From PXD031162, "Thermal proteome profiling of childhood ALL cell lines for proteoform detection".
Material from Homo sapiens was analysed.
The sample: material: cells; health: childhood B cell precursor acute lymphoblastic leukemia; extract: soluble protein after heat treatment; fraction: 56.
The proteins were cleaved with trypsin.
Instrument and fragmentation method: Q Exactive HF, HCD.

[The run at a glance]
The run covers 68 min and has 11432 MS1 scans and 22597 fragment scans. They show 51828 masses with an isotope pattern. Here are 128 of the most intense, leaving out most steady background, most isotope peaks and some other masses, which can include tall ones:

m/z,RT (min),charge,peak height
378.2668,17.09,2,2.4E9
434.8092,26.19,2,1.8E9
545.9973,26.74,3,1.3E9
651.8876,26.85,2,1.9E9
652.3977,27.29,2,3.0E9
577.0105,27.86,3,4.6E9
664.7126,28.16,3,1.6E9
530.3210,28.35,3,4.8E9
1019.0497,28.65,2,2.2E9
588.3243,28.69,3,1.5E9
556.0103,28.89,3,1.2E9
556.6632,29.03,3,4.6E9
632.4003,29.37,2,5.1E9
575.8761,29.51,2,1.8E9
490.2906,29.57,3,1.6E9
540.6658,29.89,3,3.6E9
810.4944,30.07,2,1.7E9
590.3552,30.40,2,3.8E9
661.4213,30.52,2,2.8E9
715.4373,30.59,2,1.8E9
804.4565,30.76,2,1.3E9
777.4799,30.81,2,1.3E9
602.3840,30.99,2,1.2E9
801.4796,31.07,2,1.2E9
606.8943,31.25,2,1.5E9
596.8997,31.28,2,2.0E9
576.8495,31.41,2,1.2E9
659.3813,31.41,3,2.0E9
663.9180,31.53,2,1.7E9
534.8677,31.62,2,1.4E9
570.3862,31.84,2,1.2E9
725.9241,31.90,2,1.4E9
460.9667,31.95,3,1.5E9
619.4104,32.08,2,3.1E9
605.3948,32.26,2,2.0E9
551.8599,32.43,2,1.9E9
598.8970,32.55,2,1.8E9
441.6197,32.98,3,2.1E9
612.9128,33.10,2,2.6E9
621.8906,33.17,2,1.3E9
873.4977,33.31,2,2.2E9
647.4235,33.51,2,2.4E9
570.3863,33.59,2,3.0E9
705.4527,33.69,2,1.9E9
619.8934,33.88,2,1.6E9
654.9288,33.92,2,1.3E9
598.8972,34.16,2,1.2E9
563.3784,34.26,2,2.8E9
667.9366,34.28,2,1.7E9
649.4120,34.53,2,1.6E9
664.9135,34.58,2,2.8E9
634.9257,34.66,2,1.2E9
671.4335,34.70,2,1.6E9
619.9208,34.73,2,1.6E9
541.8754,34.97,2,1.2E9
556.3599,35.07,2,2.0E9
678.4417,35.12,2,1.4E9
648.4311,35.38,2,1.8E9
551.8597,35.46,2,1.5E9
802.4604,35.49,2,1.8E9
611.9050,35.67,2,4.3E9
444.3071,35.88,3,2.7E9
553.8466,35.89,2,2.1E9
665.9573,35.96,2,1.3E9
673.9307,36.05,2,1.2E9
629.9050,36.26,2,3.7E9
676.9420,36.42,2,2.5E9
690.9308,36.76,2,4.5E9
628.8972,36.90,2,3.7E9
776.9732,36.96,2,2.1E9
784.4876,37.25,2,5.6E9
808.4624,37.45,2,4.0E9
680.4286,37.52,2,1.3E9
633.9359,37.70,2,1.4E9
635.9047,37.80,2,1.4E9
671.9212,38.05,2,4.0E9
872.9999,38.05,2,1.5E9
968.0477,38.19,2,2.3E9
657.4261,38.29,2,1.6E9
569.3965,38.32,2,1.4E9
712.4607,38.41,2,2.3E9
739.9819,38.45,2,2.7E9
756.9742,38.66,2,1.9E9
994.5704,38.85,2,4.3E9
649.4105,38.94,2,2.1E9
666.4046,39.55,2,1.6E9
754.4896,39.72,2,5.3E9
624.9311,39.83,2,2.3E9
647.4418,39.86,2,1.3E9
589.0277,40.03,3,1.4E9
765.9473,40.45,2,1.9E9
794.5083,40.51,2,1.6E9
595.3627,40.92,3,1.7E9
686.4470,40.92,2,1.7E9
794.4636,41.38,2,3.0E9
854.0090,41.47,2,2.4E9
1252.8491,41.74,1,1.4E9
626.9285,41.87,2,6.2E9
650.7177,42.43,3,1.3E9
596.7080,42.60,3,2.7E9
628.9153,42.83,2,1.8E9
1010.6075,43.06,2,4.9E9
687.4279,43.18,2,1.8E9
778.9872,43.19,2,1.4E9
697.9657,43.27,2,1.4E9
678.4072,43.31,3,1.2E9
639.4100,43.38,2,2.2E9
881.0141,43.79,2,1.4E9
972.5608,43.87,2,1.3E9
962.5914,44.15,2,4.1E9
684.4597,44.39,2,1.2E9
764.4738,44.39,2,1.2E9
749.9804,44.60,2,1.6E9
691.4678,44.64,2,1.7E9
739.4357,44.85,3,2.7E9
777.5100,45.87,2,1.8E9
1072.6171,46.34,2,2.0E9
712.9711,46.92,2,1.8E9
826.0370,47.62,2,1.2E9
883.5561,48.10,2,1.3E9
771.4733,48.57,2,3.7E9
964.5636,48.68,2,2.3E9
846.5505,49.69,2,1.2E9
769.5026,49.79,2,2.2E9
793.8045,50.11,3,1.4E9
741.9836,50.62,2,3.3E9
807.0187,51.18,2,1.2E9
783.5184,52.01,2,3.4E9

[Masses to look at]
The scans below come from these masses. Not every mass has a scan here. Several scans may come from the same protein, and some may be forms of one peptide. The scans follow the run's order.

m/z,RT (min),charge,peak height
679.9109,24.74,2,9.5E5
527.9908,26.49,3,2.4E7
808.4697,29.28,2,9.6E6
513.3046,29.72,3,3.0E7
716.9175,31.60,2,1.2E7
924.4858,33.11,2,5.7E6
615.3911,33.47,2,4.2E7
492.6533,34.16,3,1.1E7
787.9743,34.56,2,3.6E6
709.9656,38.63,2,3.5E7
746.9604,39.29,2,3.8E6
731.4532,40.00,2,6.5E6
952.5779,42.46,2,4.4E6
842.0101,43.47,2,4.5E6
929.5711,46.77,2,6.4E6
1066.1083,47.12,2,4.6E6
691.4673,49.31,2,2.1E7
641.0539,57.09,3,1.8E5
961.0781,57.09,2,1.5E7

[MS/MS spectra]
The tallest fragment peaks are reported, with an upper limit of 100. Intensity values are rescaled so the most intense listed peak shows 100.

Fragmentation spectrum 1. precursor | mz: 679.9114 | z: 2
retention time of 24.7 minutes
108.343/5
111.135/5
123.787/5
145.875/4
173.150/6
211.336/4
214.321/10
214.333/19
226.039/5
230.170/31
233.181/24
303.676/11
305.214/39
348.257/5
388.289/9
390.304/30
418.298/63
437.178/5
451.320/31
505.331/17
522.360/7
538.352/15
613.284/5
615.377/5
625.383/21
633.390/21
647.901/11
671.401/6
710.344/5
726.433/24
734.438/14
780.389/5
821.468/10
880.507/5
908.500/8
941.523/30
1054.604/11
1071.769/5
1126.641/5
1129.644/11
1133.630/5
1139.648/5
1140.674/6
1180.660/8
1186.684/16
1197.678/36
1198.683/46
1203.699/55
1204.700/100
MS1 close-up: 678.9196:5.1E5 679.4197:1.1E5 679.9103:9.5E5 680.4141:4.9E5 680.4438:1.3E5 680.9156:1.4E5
Possible sequences:
- [TMTpro]-LSQTSSK[TMTpro] - 98%
Source protein: Phosphatidylinositol 3-kinase regulatory subunit alpha (PIK3R1, P27986) (or a close relative)
Fragment annotation: 305.214 (intact tag), 390.304 (a1), 418.298 (b1), 451.320 (y1), 505.331 (b2), 538.352 (y2), 615.377 (b3-H2O), 625.383 (y3), 633.390 (b3), 671.401 (precursor-NH3++), 726.433 (y4), 734.438 (b4), 821.468 (b5), 880.507 (a6), 908.500 (b6), 941.523 (y6)

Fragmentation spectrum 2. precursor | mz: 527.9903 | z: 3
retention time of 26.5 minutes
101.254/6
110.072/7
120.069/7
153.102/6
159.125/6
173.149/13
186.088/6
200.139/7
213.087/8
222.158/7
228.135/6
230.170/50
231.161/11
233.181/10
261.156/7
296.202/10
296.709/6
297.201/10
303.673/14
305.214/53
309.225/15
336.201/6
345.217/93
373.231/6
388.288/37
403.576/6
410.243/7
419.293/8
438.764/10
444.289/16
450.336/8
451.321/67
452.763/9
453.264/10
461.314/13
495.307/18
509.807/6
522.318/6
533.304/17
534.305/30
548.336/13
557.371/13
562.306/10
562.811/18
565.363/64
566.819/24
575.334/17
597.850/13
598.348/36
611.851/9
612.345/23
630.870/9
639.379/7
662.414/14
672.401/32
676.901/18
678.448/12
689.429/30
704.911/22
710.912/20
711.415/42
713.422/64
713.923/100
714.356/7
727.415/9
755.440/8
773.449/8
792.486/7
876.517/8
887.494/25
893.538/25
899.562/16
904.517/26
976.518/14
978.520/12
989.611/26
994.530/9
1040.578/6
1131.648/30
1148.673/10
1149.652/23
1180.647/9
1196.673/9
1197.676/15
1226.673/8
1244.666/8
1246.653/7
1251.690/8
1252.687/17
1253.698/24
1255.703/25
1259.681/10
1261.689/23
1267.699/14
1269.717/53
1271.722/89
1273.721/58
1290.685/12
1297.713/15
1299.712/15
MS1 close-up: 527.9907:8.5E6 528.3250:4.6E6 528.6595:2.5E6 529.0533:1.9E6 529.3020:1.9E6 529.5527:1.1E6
Possible sequences:
- [TMTpro]-RIDTNLNK[TMTpro] - 99%
Source protein: Succinate dehydrogenase [ubiquinone] iron-sulfur subunit, mitochondrial (SDHB, P21912)
Fragment annotation: 231.161 (b1++), 305.214 (intact tag), 345.217 (b3++), 438.764 (y5-NH3++), 451.321 (y1), 452.763 (b5++), 453.264 (b5++ isotope), 461.314 (b1), 522.318 (precursor-NH3+++), 548.336 (y2-NH3), 557.371 (b2-NH3), 565.363 (y2), 672.401 (b3-NH3), 678.448 (y3), 689.429 (b3), 773.449 (b4-NH3), 792.486 (y4), 876.517 (y5-NH3), 887.494 (b5-NH3), 893.538 (y5), 904.517 (b5), 1131.648 (b7)

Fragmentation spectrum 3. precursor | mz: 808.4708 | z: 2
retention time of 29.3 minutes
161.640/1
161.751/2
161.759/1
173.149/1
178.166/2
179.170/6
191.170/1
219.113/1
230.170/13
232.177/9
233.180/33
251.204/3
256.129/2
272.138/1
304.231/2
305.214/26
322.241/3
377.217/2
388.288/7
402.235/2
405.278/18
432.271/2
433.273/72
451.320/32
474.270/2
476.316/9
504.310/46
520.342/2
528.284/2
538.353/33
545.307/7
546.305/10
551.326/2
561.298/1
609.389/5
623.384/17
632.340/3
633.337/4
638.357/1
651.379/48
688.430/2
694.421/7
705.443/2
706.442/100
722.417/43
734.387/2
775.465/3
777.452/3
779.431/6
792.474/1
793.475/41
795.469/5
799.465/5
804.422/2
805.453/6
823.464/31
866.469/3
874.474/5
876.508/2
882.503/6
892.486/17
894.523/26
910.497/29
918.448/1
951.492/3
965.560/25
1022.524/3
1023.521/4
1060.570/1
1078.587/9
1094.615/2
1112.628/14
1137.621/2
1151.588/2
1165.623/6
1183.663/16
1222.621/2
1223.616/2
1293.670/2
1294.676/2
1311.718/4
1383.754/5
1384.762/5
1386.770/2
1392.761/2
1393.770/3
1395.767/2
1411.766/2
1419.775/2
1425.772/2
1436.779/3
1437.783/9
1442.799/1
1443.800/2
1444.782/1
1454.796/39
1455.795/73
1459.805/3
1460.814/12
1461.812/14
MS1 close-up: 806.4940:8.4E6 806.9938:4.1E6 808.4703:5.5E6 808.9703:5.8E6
Possible sequences:
- [TMTpro]-QAFATSPASK[TMTpro] - 99%
Source protein: Rho family-interacting cell polarization regulator 2 (RIPOR2, Q9Y4F9)
Fragment annotation: 219.113 (int AF), 256.129 (int SPA), 305.214 (intact tag), 405.278 (a1), 433.273 (b1), 451.320 (y1), 476.316 (a2), 504.310 (b2), 520.342 (y2-H2O), 538.353 (y2), 609.389 (y3), 623.384 (a3), 651.379 (b3), 688.430 (y4-H2O), 694.421 (a4), 706.442 (y4), 722.417 (b4), 775.465 (y5-H2O), 793.475 (y5), 795.469 (a5), 799.465 (precursor-H2O++), 805.453 (b5-H2O), 823.464 (b5), 876.508 (y6-H2O), 882.503 (a6), 892.486 (b6-H2O), 894.523 (y6), 910.497 (b6), 965.560 (y7), 1060.570 (b8-H2O), 1078.587 (b8), 1094.615 (y8-H2O), 1112.628 (y8), 1137.621 (a9), 1165.623 (b9), 1183.663 (y9)

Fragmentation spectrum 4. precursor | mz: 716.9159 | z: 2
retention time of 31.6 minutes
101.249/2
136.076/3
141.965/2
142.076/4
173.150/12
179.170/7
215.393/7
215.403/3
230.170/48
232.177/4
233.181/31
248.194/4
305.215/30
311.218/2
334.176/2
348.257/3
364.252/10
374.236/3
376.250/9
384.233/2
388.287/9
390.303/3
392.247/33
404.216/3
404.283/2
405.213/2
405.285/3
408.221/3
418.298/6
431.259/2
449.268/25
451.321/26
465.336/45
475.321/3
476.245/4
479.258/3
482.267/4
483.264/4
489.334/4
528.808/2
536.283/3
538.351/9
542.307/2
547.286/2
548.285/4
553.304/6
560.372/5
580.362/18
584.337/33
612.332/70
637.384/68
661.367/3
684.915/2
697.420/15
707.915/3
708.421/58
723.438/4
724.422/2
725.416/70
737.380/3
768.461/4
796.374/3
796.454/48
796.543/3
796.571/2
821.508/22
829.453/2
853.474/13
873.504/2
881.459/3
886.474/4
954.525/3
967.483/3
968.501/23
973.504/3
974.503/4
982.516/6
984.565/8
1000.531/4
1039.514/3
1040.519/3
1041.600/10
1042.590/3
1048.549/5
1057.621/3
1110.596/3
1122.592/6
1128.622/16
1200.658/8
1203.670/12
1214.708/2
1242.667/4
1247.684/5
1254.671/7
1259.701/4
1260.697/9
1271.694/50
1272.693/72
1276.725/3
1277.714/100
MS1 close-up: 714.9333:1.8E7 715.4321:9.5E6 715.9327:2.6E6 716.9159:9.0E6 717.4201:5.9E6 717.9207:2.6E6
Possible sequences: none found

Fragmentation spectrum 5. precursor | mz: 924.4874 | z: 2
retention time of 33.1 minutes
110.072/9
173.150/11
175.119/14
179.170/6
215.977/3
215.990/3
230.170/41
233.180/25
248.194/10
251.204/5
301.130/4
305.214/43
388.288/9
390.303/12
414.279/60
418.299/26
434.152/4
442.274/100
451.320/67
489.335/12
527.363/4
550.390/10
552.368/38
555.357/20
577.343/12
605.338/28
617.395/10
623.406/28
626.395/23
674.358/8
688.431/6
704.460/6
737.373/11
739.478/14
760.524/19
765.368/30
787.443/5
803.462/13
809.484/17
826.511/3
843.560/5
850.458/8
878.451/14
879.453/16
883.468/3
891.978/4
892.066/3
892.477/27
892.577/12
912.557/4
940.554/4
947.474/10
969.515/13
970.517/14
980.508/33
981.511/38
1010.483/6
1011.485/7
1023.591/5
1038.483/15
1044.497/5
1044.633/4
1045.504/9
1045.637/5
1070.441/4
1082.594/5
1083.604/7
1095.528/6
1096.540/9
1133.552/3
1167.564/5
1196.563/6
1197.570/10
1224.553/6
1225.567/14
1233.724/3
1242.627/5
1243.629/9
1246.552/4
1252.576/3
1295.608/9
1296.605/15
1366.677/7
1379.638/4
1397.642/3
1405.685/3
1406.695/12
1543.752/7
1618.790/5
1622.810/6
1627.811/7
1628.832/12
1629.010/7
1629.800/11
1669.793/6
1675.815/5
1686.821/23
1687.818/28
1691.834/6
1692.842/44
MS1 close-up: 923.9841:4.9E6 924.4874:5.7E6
Possible sequences:
- [TMTpro]-HYC[Carbamidomethyl]LC[Carbamidomethyl]WATK[TMTpro] picked at isotope +1 - 99%
Source protein: Leucine carboxyl methyltransferase 1 (LCMT1, Q9UIC8)
Fragment annotation: 110.072 (imm H), 305.214 (intact tag), 414.279 (a1), 434.152 (int C[Carbamidomethyl]LC[Carbamidomethyl]), 442.274 (b1), 451.320 (y1), 552.368 (y2), 577.343 (a2), 605.338 (b2), 623.406 (y3), 737.373 (a3), 765.368 (b3), 809.484 (y4), 850.458 (a4), 878.451 (b4), 879.453 (b4 isotope), 969.515 (y5), 970.517 (y5 isotope), 1010.483 (a5), 1011.485 (a5 isotope), 1038.483 (b5), 1082.594 (y6), 1083.604 (y6 isotope), 1196.563 (a6), 1197.570 (a6 isotope), 1224.553 (b6), 1225.567 (b6 isotope), 1242.627 (y7), 1243.629 (y7 isotope), 1295.608 (b7), 1296.605 (b7 isotope), 1405.685 (y8), 1406.695 (y8 isotope)

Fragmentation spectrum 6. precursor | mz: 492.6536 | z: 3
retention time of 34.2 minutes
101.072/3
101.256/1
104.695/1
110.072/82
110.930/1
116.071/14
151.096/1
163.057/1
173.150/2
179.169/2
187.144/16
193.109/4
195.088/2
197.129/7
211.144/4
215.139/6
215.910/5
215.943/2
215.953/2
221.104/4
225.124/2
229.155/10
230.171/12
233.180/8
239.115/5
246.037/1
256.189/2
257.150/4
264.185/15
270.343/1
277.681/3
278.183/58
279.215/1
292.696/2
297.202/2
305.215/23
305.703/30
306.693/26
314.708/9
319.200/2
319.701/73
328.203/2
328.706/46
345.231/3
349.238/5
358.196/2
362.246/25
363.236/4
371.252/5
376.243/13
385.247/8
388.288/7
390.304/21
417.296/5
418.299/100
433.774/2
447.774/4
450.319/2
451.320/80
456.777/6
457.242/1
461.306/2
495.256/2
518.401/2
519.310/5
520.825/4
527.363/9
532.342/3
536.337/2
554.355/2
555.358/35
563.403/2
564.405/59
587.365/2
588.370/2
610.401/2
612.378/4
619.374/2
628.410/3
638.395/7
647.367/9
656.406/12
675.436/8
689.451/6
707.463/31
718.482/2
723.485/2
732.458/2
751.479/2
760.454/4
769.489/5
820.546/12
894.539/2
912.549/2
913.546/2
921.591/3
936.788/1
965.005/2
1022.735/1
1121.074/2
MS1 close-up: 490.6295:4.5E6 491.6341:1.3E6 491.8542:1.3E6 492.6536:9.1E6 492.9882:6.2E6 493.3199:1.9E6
Possible sequences:
- [TMTpro]-IHTLE[Methyl]LK[TMTpro] - 90%
Source protein: Cell cycle and apoptosis regulator protein 2 (CCAR2, Q8N163)
Fragment annotation: 110.072 (imm H), 187.144 (int TL-CO), 197.129 (int TL-H2O), 215.139 (int TL), 221.104 (int HT-H2O), 229.155 (int LE[Methyl]-CO), 239.115 (int HT), 257.150 (int LE[Methyl]), 278.183 (b2++), 305.215 (intact tag), 319.701 (b3-H2O++), 328.706 (b3++), 345.231 (y3-H2O++), 358.196 (int TLE[Methyl]), 376.243 (b4-H2O++), 385.247 (b4++), 390.304 (a1), 418.299 (b1), 447.774 (b5-H2O++), 451.320 (y1), 456.777 (b5++), 495.256 (int HTLE[Methyl]), 520.825 (y6-H2O++), 527.363 (a2), 555.358 (b2), 564.405 (y2), 628.410 (a3), 638.395 (b3-H2O), 656.406 (b3), 689.451 (y3-H2O), 707.463 (y3), 751.479 (b4-H2O), 769.489 (b4), 820.546 (y4), 894.539 (b5-H2O), 912.549 (b5), 921.591 (y5)

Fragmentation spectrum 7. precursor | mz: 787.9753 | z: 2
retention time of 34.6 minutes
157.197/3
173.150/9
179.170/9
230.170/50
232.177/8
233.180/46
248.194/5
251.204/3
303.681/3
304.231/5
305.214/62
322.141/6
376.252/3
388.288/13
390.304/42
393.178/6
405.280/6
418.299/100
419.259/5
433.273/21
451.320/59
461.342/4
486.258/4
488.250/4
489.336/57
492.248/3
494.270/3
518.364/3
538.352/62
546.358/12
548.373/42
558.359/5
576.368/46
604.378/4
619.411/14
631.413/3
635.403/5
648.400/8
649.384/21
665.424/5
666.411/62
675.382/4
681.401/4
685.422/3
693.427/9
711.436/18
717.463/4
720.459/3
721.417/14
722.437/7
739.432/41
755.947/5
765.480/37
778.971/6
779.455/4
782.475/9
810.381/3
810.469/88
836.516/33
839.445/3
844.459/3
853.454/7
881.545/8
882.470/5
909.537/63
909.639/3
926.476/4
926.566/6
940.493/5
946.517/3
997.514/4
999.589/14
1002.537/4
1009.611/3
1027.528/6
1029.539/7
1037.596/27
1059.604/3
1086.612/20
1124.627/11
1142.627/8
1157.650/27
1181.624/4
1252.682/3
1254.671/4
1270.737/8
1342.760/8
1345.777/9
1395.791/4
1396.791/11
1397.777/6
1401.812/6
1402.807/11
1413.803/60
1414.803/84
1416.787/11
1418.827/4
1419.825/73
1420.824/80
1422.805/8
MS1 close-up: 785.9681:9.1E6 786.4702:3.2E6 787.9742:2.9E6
Possible sequences:
- [TMTpro]-LASYAVQSK[TMTpro] - 99%
Source protein: Moesin (MSN, P26038)
Fragment annotation: 305.214 (intact tag), 322.141 (int ASY), 390.304 (a1), 393.178 (int ASYA), 418.299 (b1), 451.320 (y1), 461.342 (a2), 489.336 (b2), 538.352 (y2), 548.373 (a3), 558.359 (b3-H2O), 576.368 (b3), 648.400 (y3-H2O), 649.384 (y3-NH3), 666.411 (y3), 711.436 (a4), 721.417 (b4-H2O), 739.432 (b4), 765.480 (y4), 778.971 (precursor-H2O++), 779.455 (precursor-NH3++), 782.475 (a5), 810.469 (b5), 836.516 (y5), 881.545 (a6), 909.537 (b6), 999.589 (y6), 1037.596 (b7), 1086.612 (y7), 1124.627 (b8), 1157.650 (y8)

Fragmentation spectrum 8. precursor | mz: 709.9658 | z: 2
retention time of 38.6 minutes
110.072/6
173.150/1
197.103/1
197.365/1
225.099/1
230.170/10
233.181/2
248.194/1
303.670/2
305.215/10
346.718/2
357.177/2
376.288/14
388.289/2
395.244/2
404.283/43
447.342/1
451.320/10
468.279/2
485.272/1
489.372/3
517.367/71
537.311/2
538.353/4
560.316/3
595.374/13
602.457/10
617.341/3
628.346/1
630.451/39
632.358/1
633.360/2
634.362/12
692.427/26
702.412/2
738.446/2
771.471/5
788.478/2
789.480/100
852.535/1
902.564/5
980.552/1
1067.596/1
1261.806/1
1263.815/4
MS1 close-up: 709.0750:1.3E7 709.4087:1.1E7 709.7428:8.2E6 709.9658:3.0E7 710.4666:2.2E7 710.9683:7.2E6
Possible sequences:
- [TMTpro]-VLIPPGSK[TMTpro] - 99%
Source protein: Myocyte-specific enhancer factor 2C (MEF2C, Q06413)
Fragment annotation: 305.215 (intact tag), 346.718 (y4++), 376.288 (a1), 395.244 (y5++), 404.283 (b1), 451.320 (y1), 489.372 (a2), 517.367 (b2), 538.353 (y2), 595.374 (y3), 602.457 (a3), 630.451 (b3), 692.427 (y4), 771.471 (y5-H2O), 789.480 (y5), 902.564 (y6)

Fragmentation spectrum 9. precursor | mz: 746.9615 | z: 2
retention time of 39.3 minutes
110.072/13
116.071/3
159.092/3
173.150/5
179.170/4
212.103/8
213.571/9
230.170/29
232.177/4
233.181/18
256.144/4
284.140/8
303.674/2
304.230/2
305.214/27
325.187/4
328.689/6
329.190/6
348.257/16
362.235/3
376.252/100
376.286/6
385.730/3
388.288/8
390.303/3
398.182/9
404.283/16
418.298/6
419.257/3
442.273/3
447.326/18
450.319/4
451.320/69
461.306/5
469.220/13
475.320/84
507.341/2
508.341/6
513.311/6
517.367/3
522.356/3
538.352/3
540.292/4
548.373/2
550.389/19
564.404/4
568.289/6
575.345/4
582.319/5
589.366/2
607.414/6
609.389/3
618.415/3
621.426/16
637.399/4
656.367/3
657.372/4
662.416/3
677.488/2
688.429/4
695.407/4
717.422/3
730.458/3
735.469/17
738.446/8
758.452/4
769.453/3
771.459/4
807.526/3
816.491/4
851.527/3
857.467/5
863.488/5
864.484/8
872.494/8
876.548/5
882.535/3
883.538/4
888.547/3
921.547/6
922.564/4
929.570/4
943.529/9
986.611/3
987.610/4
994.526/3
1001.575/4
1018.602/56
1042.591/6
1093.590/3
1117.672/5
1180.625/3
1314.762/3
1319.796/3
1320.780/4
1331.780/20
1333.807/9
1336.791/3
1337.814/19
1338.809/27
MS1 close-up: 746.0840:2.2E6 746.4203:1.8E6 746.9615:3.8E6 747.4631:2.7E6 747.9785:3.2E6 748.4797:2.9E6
Possible sequences:
- [TMTpro]-AVPWNAVK[TMTpro] - 99%
Source protein: Cell cycle and apoptosis regulator protein 2 (CCAR2, Q8N163)
Fragment annotation: 159.092 (imm W), 256.144 (int PW-CO), 284.140 (int PW), 305.214 (intact tag), 348.257 (a1), 376.252 (b1), 398.182 (int PWN), 447.326 (a2), 451.320 (y1), 469.220 (int PWNA), 475.320 (b2), 550.389 (y2), 568.289 (int PWNAV), 621.426 (y3), 730.458 (a4), 735.469 (y4), 738.446 (precursor-NH3++), 758.452 (b4), 872.494 (b5), 921.547 (y5), 943.529 (b6), 1001.575 (y6-NH3), 1018.602 (y6), 1117.672 (y7)

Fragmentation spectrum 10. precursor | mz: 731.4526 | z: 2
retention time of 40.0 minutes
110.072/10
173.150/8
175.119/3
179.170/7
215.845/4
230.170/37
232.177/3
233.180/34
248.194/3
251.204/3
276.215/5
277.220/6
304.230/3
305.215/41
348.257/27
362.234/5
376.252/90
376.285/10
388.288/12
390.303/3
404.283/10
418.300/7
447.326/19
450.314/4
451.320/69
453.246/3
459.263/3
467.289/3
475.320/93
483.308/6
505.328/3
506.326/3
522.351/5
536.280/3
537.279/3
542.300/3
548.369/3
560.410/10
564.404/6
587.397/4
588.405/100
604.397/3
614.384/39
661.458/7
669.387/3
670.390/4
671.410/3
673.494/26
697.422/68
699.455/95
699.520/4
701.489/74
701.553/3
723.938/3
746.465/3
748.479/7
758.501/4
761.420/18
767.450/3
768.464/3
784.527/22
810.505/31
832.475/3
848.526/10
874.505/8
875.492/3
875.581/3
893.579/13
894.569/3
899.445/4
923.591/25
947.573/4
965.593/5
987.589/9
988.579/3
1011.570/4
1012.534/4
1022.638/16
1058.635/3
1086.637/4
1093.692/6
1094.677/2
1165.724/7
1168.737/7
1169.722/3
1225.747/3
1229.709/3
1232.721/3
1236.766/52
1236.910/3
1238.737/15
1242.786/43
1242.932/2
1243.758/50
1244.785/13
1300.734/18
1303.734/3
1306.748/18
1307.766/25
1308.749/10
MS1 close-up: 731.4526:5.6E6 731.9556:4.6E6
Possible sequences:
- [TMTpro]-AVLIM[Oxidation]YK[TMTpro] - 99%
Source protein: AP-3 complex subunit delta-1 (AP3D1, O14617)
Fragment annotation: 305.215 (intact tag), 348.257 (a1), 376.252 (b1), 447.326 (a2), 451.320 (y1), 475.320 (b2), 537.279 (int LIM[Oxidation]Y), 560.410 (a3), 588.405 (b3), 614.384 (y2), 673.494 (a4), 697.422 (y3-CH4SO), 699.455 (precursor-CH4SO++), 701.489 (b4), 761.420 (y3), 784.527 (b5-CH4SO), 810.505 (y4-CH4SO), 848.526 (b5), 874.505 (y4), 923.591 (y5-CH4SO), 987.589 (y5)

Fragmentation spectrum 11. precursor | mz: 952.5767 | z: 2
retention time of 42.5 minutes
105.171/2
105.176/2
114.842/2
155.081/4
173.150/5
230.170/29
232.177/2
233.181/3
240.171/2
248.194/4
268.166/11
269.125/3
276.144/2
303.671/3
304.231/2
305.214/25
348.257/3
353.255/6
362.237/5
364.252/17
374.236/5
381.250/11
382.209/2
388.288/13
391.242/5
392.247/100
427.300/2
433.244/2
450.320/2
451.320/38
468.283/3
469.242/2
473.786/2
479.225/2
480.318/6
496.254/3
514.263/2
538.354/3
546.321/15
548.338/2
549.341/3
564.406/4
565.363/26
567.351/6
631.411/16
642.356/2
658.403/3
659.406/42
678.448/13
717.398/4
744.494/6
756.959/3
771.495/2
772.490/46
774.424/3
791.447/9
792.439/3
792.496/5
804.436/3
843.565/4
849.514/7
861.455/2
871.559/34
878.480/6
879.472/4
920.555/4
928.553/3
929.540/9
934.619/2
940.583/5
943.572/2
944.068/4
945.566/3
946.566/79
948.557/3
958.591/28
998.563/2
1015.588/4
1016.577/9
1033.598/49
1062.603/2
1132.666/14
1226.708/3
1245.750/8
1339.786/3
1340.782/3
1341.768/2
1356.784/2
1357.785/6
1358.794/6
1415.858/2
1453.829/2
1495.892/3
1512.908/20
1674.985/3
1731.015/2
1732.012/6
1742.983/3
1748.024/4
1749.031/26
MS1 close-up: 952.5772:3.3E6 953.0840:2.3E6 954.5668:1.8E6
Possible sequences:
- [TMTpro]-SPGLLVSPGNLNK[TMTpro] - 99%
Source protein: Myocyte-specific enhancer factor 2C (MEF2C, Q06413)
Fragment annotation: 155.081 (int PG), 268.166 (int PGL), 269.125 (int PGN), 305.214 (intact tag), 364.252 (a1), 381.250 (int PGLL), 382.209 (int PGNL), 392.247 (b1), 451.320 (y1), 473.786 (y6++), 480.318 (int PGLLV), 496.254 (int PGNLN), 546.321 (b3), 548.338 (y2-NH3), 565.363 (y2), 567.351 (int PGLLVS), 631.411 (a4), 659.406 (b4), 678.448 (y3), 744.494 (a5), 756.959 (y12++), 772.490 (b5), 792.496 (y4), 843.565 (a6), 849.514 (y5), 871.559 (b6), 929.540 (y6-NH3), 940.583 (b7-H2O), 943.572 (precursor-H2O++), 944.068 (precursor-NH3++), 946.566 (y6), 958.591 (b7), 1015.588 (y7-H2O), 1016.577 (y7-NH3), 1033.598 (y7), 1132.666 (y8), 1226.708 (b10), 1245.750 (y9), 1339.786 (b11), 1340.782 (b11 isotope), 1415.858 (y11), 1453.829 (b12), 1495.892 (y12-NH3), 1512.908 (y12)

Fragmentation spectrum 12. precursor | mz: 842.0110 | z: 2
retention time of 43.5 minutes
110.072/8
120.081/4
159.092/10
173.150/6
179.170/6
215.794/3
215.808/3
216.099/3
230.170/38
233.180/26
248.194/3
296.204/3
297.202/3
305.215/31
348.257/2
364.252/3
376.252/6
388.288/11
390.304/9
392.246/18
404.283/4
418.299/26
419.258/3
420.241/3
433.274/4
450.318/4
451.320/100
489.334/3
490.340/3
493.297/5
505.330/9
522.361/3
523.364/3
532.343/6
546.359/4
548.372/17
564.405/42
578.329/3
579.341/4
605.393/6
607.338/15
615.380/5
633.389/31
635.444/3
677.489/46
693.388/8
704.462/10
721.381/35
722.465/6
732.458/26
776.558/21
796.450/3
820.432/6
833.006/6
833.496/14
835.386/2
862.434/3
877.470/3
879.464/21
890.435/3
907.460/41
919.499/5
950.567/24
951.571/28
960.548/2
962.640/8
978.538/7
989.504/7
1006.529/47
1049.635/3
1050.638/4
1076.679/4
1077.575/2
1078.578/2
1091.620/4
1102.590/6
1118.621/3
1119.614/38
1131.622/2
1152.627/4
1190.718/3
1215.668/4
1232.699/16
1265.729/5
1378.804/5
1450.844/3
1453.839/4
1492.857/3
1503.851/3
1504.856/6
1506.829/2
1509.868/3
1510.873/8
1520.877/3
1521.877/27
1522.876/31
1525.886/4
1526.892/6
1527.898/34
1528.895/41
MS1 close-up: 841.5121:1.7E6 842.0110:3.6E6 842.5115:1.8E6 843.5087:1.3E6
Possible sequences:
- [TMTpro]-STNNWVLIK[TMTpro] - 99%
Source protein: AP-3 complex subunit delta-1 (AP3D1, O14617)
Fragment annotation: 159.092 (imm W), 216.099 (int TN), 305.215 (intact tag), 364.252 (a1), 392.246 (b1), 451.320 (y1), 493.297 (b2), 564.405 (y2), 579.341 (a3), 607.338 (b3), 677.489 (y3), 693.388 (a4), 721.381 (b4), 776.558 (y4), 833.006 (precursor-H2O++), 833.496 (precursor-NH3++), 879.464 (a5), 890.435 (b5-NH3), 907.460 (b5), 962.640 (y5), 978.538 (a6), 989.504 (b6-NH3), 1006.529 (b6), 1076.679 (y6), 1091.620 (a7), 1102.590 (b7-NH3), 1119.614 (b7), 1190.718 (y7), 1215.668 (b8-NH3), 1232.699 (b8)

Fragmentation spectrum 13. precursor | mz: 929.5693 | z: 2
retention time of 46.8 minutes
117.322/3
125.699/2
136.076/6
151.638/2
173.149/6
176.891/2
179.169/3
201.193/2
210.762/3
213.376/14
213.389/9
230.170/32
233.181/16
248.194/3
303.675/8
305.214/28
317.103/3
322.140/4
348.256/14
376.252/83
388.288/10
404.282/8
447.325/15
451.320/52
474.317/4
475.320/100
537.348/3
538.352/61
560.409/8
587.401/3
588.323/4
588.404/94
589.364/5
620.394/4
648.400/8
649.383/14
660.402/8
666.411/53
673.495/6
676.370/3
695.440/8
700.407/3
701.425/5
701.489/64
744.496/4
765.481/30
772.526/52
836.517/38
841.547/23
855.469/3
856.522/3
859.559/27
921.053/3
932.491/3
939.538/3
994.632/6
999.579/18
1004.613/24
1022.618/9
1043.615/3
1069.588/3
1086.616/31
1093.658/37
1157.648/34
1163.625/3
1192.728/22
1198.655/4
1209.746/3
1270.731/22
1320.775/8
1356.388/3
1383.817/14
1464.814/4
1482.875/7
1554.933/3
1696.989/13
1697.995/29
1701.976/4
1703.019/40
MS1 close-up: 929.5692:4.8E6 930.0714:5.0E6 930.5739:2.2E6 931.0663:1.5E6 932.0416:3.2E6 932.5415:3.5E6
Relative to scan 7, this peptide measures about 283.19 Da heavier. Recurring here: scan 7's y1, y2, y3, y4, y5, y6, y7 and y8. Shifted by that mass: that scan's b1 to 701.489 (b4 here), b2 to 772.526 (b5 here), b3 to 859.559 (b6 here), b4 to 1022.618 (b7 here), b5 to 1093.658 (b8 here).
Possible sequences:
- [TMTpro]-AVLLASYAVQSK[TMTpro] - 99%
Source protein: Moesin (MSN, P26038)
Fragment annotation: 136.076 (imm Y), 305.214 (intact tag), 322.140 (int ASY), 348.256 (a1), 376.252 (b1), 447.325 (a2), 451.320 (y1), 475.320 (b2), 538.352 (y2), 560.409 (a3), 588.404 (b3), 648.400 (y3-H2O), 649.383 (y3-NH3), 666.411 (y3), 673.495 (a4), 701.489 (b4), 765.481 (y4), 772.526 (b5), 836.517 (y5), 841.547 (b6-H2O), 859.559 (b6), 921.053 (precursor-NH3++), 994.632 (a7), 999.579 (y6), 1004.613 (b7-H2O), 1022.618 (b7), 1069.588 (y7-NH3), 1086.616 (y7), 1093.658 (b8), 1157.648 (y8), 1192.728 (b9), 1270.731 (y9), 1320.775 (b10), 1383.817 (y10), 1482.875 (y11)

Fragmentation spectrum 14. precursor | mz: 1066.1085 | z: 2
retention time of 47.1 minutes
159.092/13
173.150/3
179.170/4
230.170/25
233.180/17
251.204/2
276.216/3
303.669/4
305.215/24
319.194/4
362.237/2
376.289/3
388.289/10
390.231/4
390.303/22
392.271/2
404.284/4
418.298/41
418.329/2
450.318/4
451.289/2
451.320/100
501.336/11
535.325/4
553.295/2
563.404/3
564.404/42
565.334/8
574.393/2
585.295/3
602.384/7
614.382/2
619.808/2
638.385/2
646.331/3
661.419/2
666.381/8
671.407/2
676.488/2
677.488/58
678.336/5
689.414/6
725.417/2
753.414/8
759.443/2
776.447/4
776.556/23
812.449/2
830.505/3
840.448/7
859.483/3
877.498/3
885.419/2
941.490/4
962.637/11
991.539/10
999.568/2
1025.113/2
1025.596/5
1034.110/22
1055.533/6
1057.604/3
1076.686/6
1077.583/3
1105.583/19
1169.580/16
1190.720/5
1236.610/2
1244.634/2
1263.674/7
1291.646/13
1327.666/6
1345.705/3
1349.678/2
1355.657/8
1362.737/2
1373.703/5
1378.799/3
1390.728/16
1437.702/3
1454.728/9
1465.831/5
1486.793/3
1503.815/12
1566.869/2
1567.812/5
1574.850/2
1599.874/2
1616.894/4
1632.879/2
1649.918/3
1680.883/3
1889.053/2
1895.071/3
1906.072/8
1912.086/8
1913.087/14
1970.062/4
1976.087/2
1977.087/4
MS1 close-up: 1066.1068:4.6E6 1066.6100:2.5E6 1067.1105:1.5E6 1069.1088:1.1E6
Against scan 12, the neutral mass is about 448.19 Da heavier. Recurring here: scan 12's y1, y2, y3, y4, y5, y6 and y7. Shifted by that mass: scan 12's b1 to 840.448 (b5 here), b2 to 941.490 (b6 here), b3 to 1055.533 (b7 here), b4 to 1169.580 (b8 here), b5 to 1355.657 (b9 here).
Possible sequences:
- [TMTpro]-LM[Oxidation]TSSTNNWVLIK[TMTpro] - 99%
Source protein: AP-3 complex subunit delta-1 (AP3D1, O14617)
Fragment annotation: 159.092 (imm W), 305.215 (intact tag), 390.303 (a1), 418.298 (b1), 451.320 (y1), 501.336 (b2-CH4SO), 564.404 (y2), 565.334 (b2), 602.384 (b3-CH4SO), 638.385 (a3), 666.381 (b3), 677.488 (y3), 689.414 (b4-CH4SO), 725.417 (a4), 753.414 (b4), 776.447 (b5-CH4SO), 776.556 (y4), 812.449 (a5), 840.448 (b5), 877.498 (b6-CH4SO), 941.490 (b6), 962.637 (y5), 991.539 (b7-CH4SO), 1034.110 (precursor-CH4SO++), 1055.533 (b7), 1057.604 (precursor-NH3++), 1076.686 (y6), 1105.583 (b8-CH4SO), 1169.580 (b8), 1190.720 (y7), 1327.666 (a9), 1355.657 (b9), 1378.799 (y9), 1390.728 (b10-CH4SO), 1437.702 (b10-NH3), 1454.728 (b10), 1465.831 (y10), 1503.815 (b11-CH4SO), 1566.869 (y11), 1567.812 (b11), 1616.894 (b12-CH4SO), 1649.918 (y12-CH4SO), 1680.883 (b12)

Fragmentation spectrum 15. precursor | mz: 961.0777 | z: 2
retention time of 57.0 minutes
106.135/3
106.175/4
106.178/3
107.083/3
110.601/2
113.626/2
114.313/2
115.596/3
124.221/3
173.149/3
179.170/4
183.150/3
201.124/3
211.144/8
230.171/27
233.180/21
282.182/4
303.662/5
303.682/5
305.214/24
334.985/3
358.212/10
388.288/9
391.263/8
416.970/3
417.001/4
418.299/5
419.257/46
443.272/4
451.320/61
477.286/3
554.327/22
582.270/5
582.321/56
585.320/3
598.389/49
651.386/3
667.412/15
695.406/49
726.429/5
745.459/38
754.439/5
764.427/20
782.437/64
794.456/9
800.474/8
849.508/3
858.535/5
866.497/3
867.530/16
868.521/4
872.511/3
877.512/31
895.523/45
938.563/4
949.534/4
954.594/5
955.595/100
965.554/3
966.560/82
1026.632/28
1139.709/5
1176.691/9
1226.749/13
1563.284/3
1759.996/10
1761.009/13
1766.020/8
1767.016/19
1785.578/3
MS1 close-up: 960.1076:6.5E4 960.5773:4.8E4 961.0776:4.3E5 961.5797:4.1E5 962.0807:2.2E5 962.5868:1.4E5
Possible sequences:
- [TMTpro]-NYLSLAPLFFK[TMTpro] - 99%
Source protein: AP-3 complex subunit delta-1 (AP3D1, O14617)
Fragment annotation: 183.150 (int PL-CO), 201.124 (int LS), 211.144 (int PL), 282.182 (int LAP), 305.214 (intact tag), 358.212 (int PLF), 391.263 (a1), 419.257 (b1), 451.320 (y1), 554.327 (a2), 582.321 (b2), 598.389 (y2), 667.412 (a3), 695.406 (b3), 745.459 (y3), 754.439 (a4), 764.427 (b4-H2O), 782.437 (b4), 858.535 (y4), 867.530 (a5), 877.512 (b5-H2O), 895.523 (b5), 938.563 (y5-NH3), 949.534 (b6-NH3), 955.595 (y5), 966.560 (b6), 1026.632 (y6), 1139.709 (y7), 1176.691 (b8), 1226.749 (y8)

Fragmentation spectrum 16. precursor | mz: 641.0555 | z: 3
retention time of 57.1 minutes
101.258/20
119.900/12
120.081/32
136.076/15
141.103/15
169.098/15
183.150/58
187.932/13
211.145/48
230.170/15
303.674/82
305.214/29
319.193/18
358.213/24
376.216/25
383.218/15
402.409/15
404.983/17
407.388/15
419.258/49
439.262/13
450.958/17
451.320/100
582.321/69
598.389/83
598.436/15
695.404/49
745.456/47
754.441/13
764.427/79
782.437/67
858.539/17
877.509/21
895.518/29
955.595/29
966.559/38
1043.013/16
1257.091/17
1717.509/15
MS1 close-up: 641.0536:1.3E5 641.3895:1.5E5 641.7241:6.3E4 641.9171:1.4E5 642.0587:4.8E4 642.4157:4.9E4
Same neutral mass as scan 15, at another charge and at about the same time. Shared peaks include scan 15's b4, b5, b6, y1, y2, y3, y4 and y5.
Possible sequences:
- [TMTpro]-NYLSLAPLFFK[TMTpro] - 99%
Source protein: AP-3 complex subunit delta-1 (AP3D1, O14617)
Fragment annotation: 120.081 (imm F), 136.076 (imm Y), 141.103 (int AP-CO), 169.098 (int AP), 183.150 (int PL-CO), 211.145 (int PL), 305.214 (intact tag), 358.213 (int PLF), 419.258 (b1), 451.320 (y1), 582.321 (b2), 598.389 (y2), 695.404 (b3), 745.456 (y3), 754.441 (a4), 764.427 (b4-H2O), 782.437 (b4), 858.539 (y4), 877.509 (b5-H2O), 895.518 (b5), 955.595 (y5), 966.559 (b6)

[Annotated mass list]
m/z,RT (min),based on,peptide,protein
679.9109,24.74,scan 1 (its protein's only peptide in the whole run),[TMTpro]-LSQTSSK[TMTpro],PIK3R1 (or a close relative) (rests on one peptide)
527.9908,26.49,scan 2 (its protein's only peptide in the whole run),[TMTpro]-RIDTNLNK[TMTpro],SDHB (rests on one peptide)
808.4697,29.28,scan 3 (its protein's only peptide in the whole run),[TMTpro]-QAFATSPASK[TMTpro],RIPOR2 (rests on one peptide)
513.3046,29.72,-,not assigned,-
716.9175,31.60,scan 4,not assigned,-
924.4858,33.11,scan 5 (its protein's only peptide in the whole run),[TMTpro]-HYC[Carbamidomethyl]LC[Carbamidomethyl]WATK[TMTpro] picked at isotope +1,LCMT1 (rests on one peptide)
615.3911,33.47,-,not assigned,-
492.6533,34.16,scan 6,[TMTpro]-IHTLE[Methyl]LK[TMTpro],CCAR2
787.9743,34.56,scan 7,[TMTpro]-LASYAVQSK[TMTpro],MSN
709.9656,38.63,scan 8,[TMTpro]-VLIPPGSK[TMTpro],MEF2C
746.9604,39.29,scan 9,[TMTpro]-AVPWNAVK[TMTpro],CCAR2
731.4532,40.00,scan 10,[TMTpro]-AVLIM[Oxidation]YK[TMTpro],AP3D1
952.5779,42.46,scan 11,[TMTpro]-SPGLLVSPGNLNK[TMTpro],MEF2C
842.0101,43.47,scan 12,[TMTpro]-STNNWVLIK[TMTpro],AP3D1
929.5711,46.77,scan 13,[TMTpro]-AVLLASYAVQSK[TMTpro],MSN
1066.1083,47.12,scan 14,[TMTpro]-LM[Oxidation]TSSTNNWVLIK[TMTpro],AP3D1
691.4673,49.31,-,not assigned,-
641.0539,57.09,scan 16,[TMTpro]-NYLSLAPLFFK[TMTpro],AP3D1
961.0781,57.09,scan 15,[TMTpro]-NYLSLAPLFFK[TMTpro],AP3D1

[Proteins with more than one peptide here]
- Scans 6 and 9: 2 peptides of Cell cycle and apoptosis regulator protein 2 (CCAR2, Q8N163). These scans cover residues 105-112 and 833-839 of its 923 residues.
- Scans 7 and 13: 2 peptides of Moesin (MSN, P26038). These scans cover residues 122-133 of its 577 residues.
- Scans 8 and 11: 2 peptides of Myocyte-specific enhancer factor 2C (MEF2C, Q06413). These scans cover residues 222-234 and 257-264 of its 473 residues.
- Scans 10, 12, 14, 15 and 16: 4 peptides of AP-3 complex subunit delta-1 (AP3D1, O14617). These scans cover residues 166-172 and 217-240 of its 1153 residues.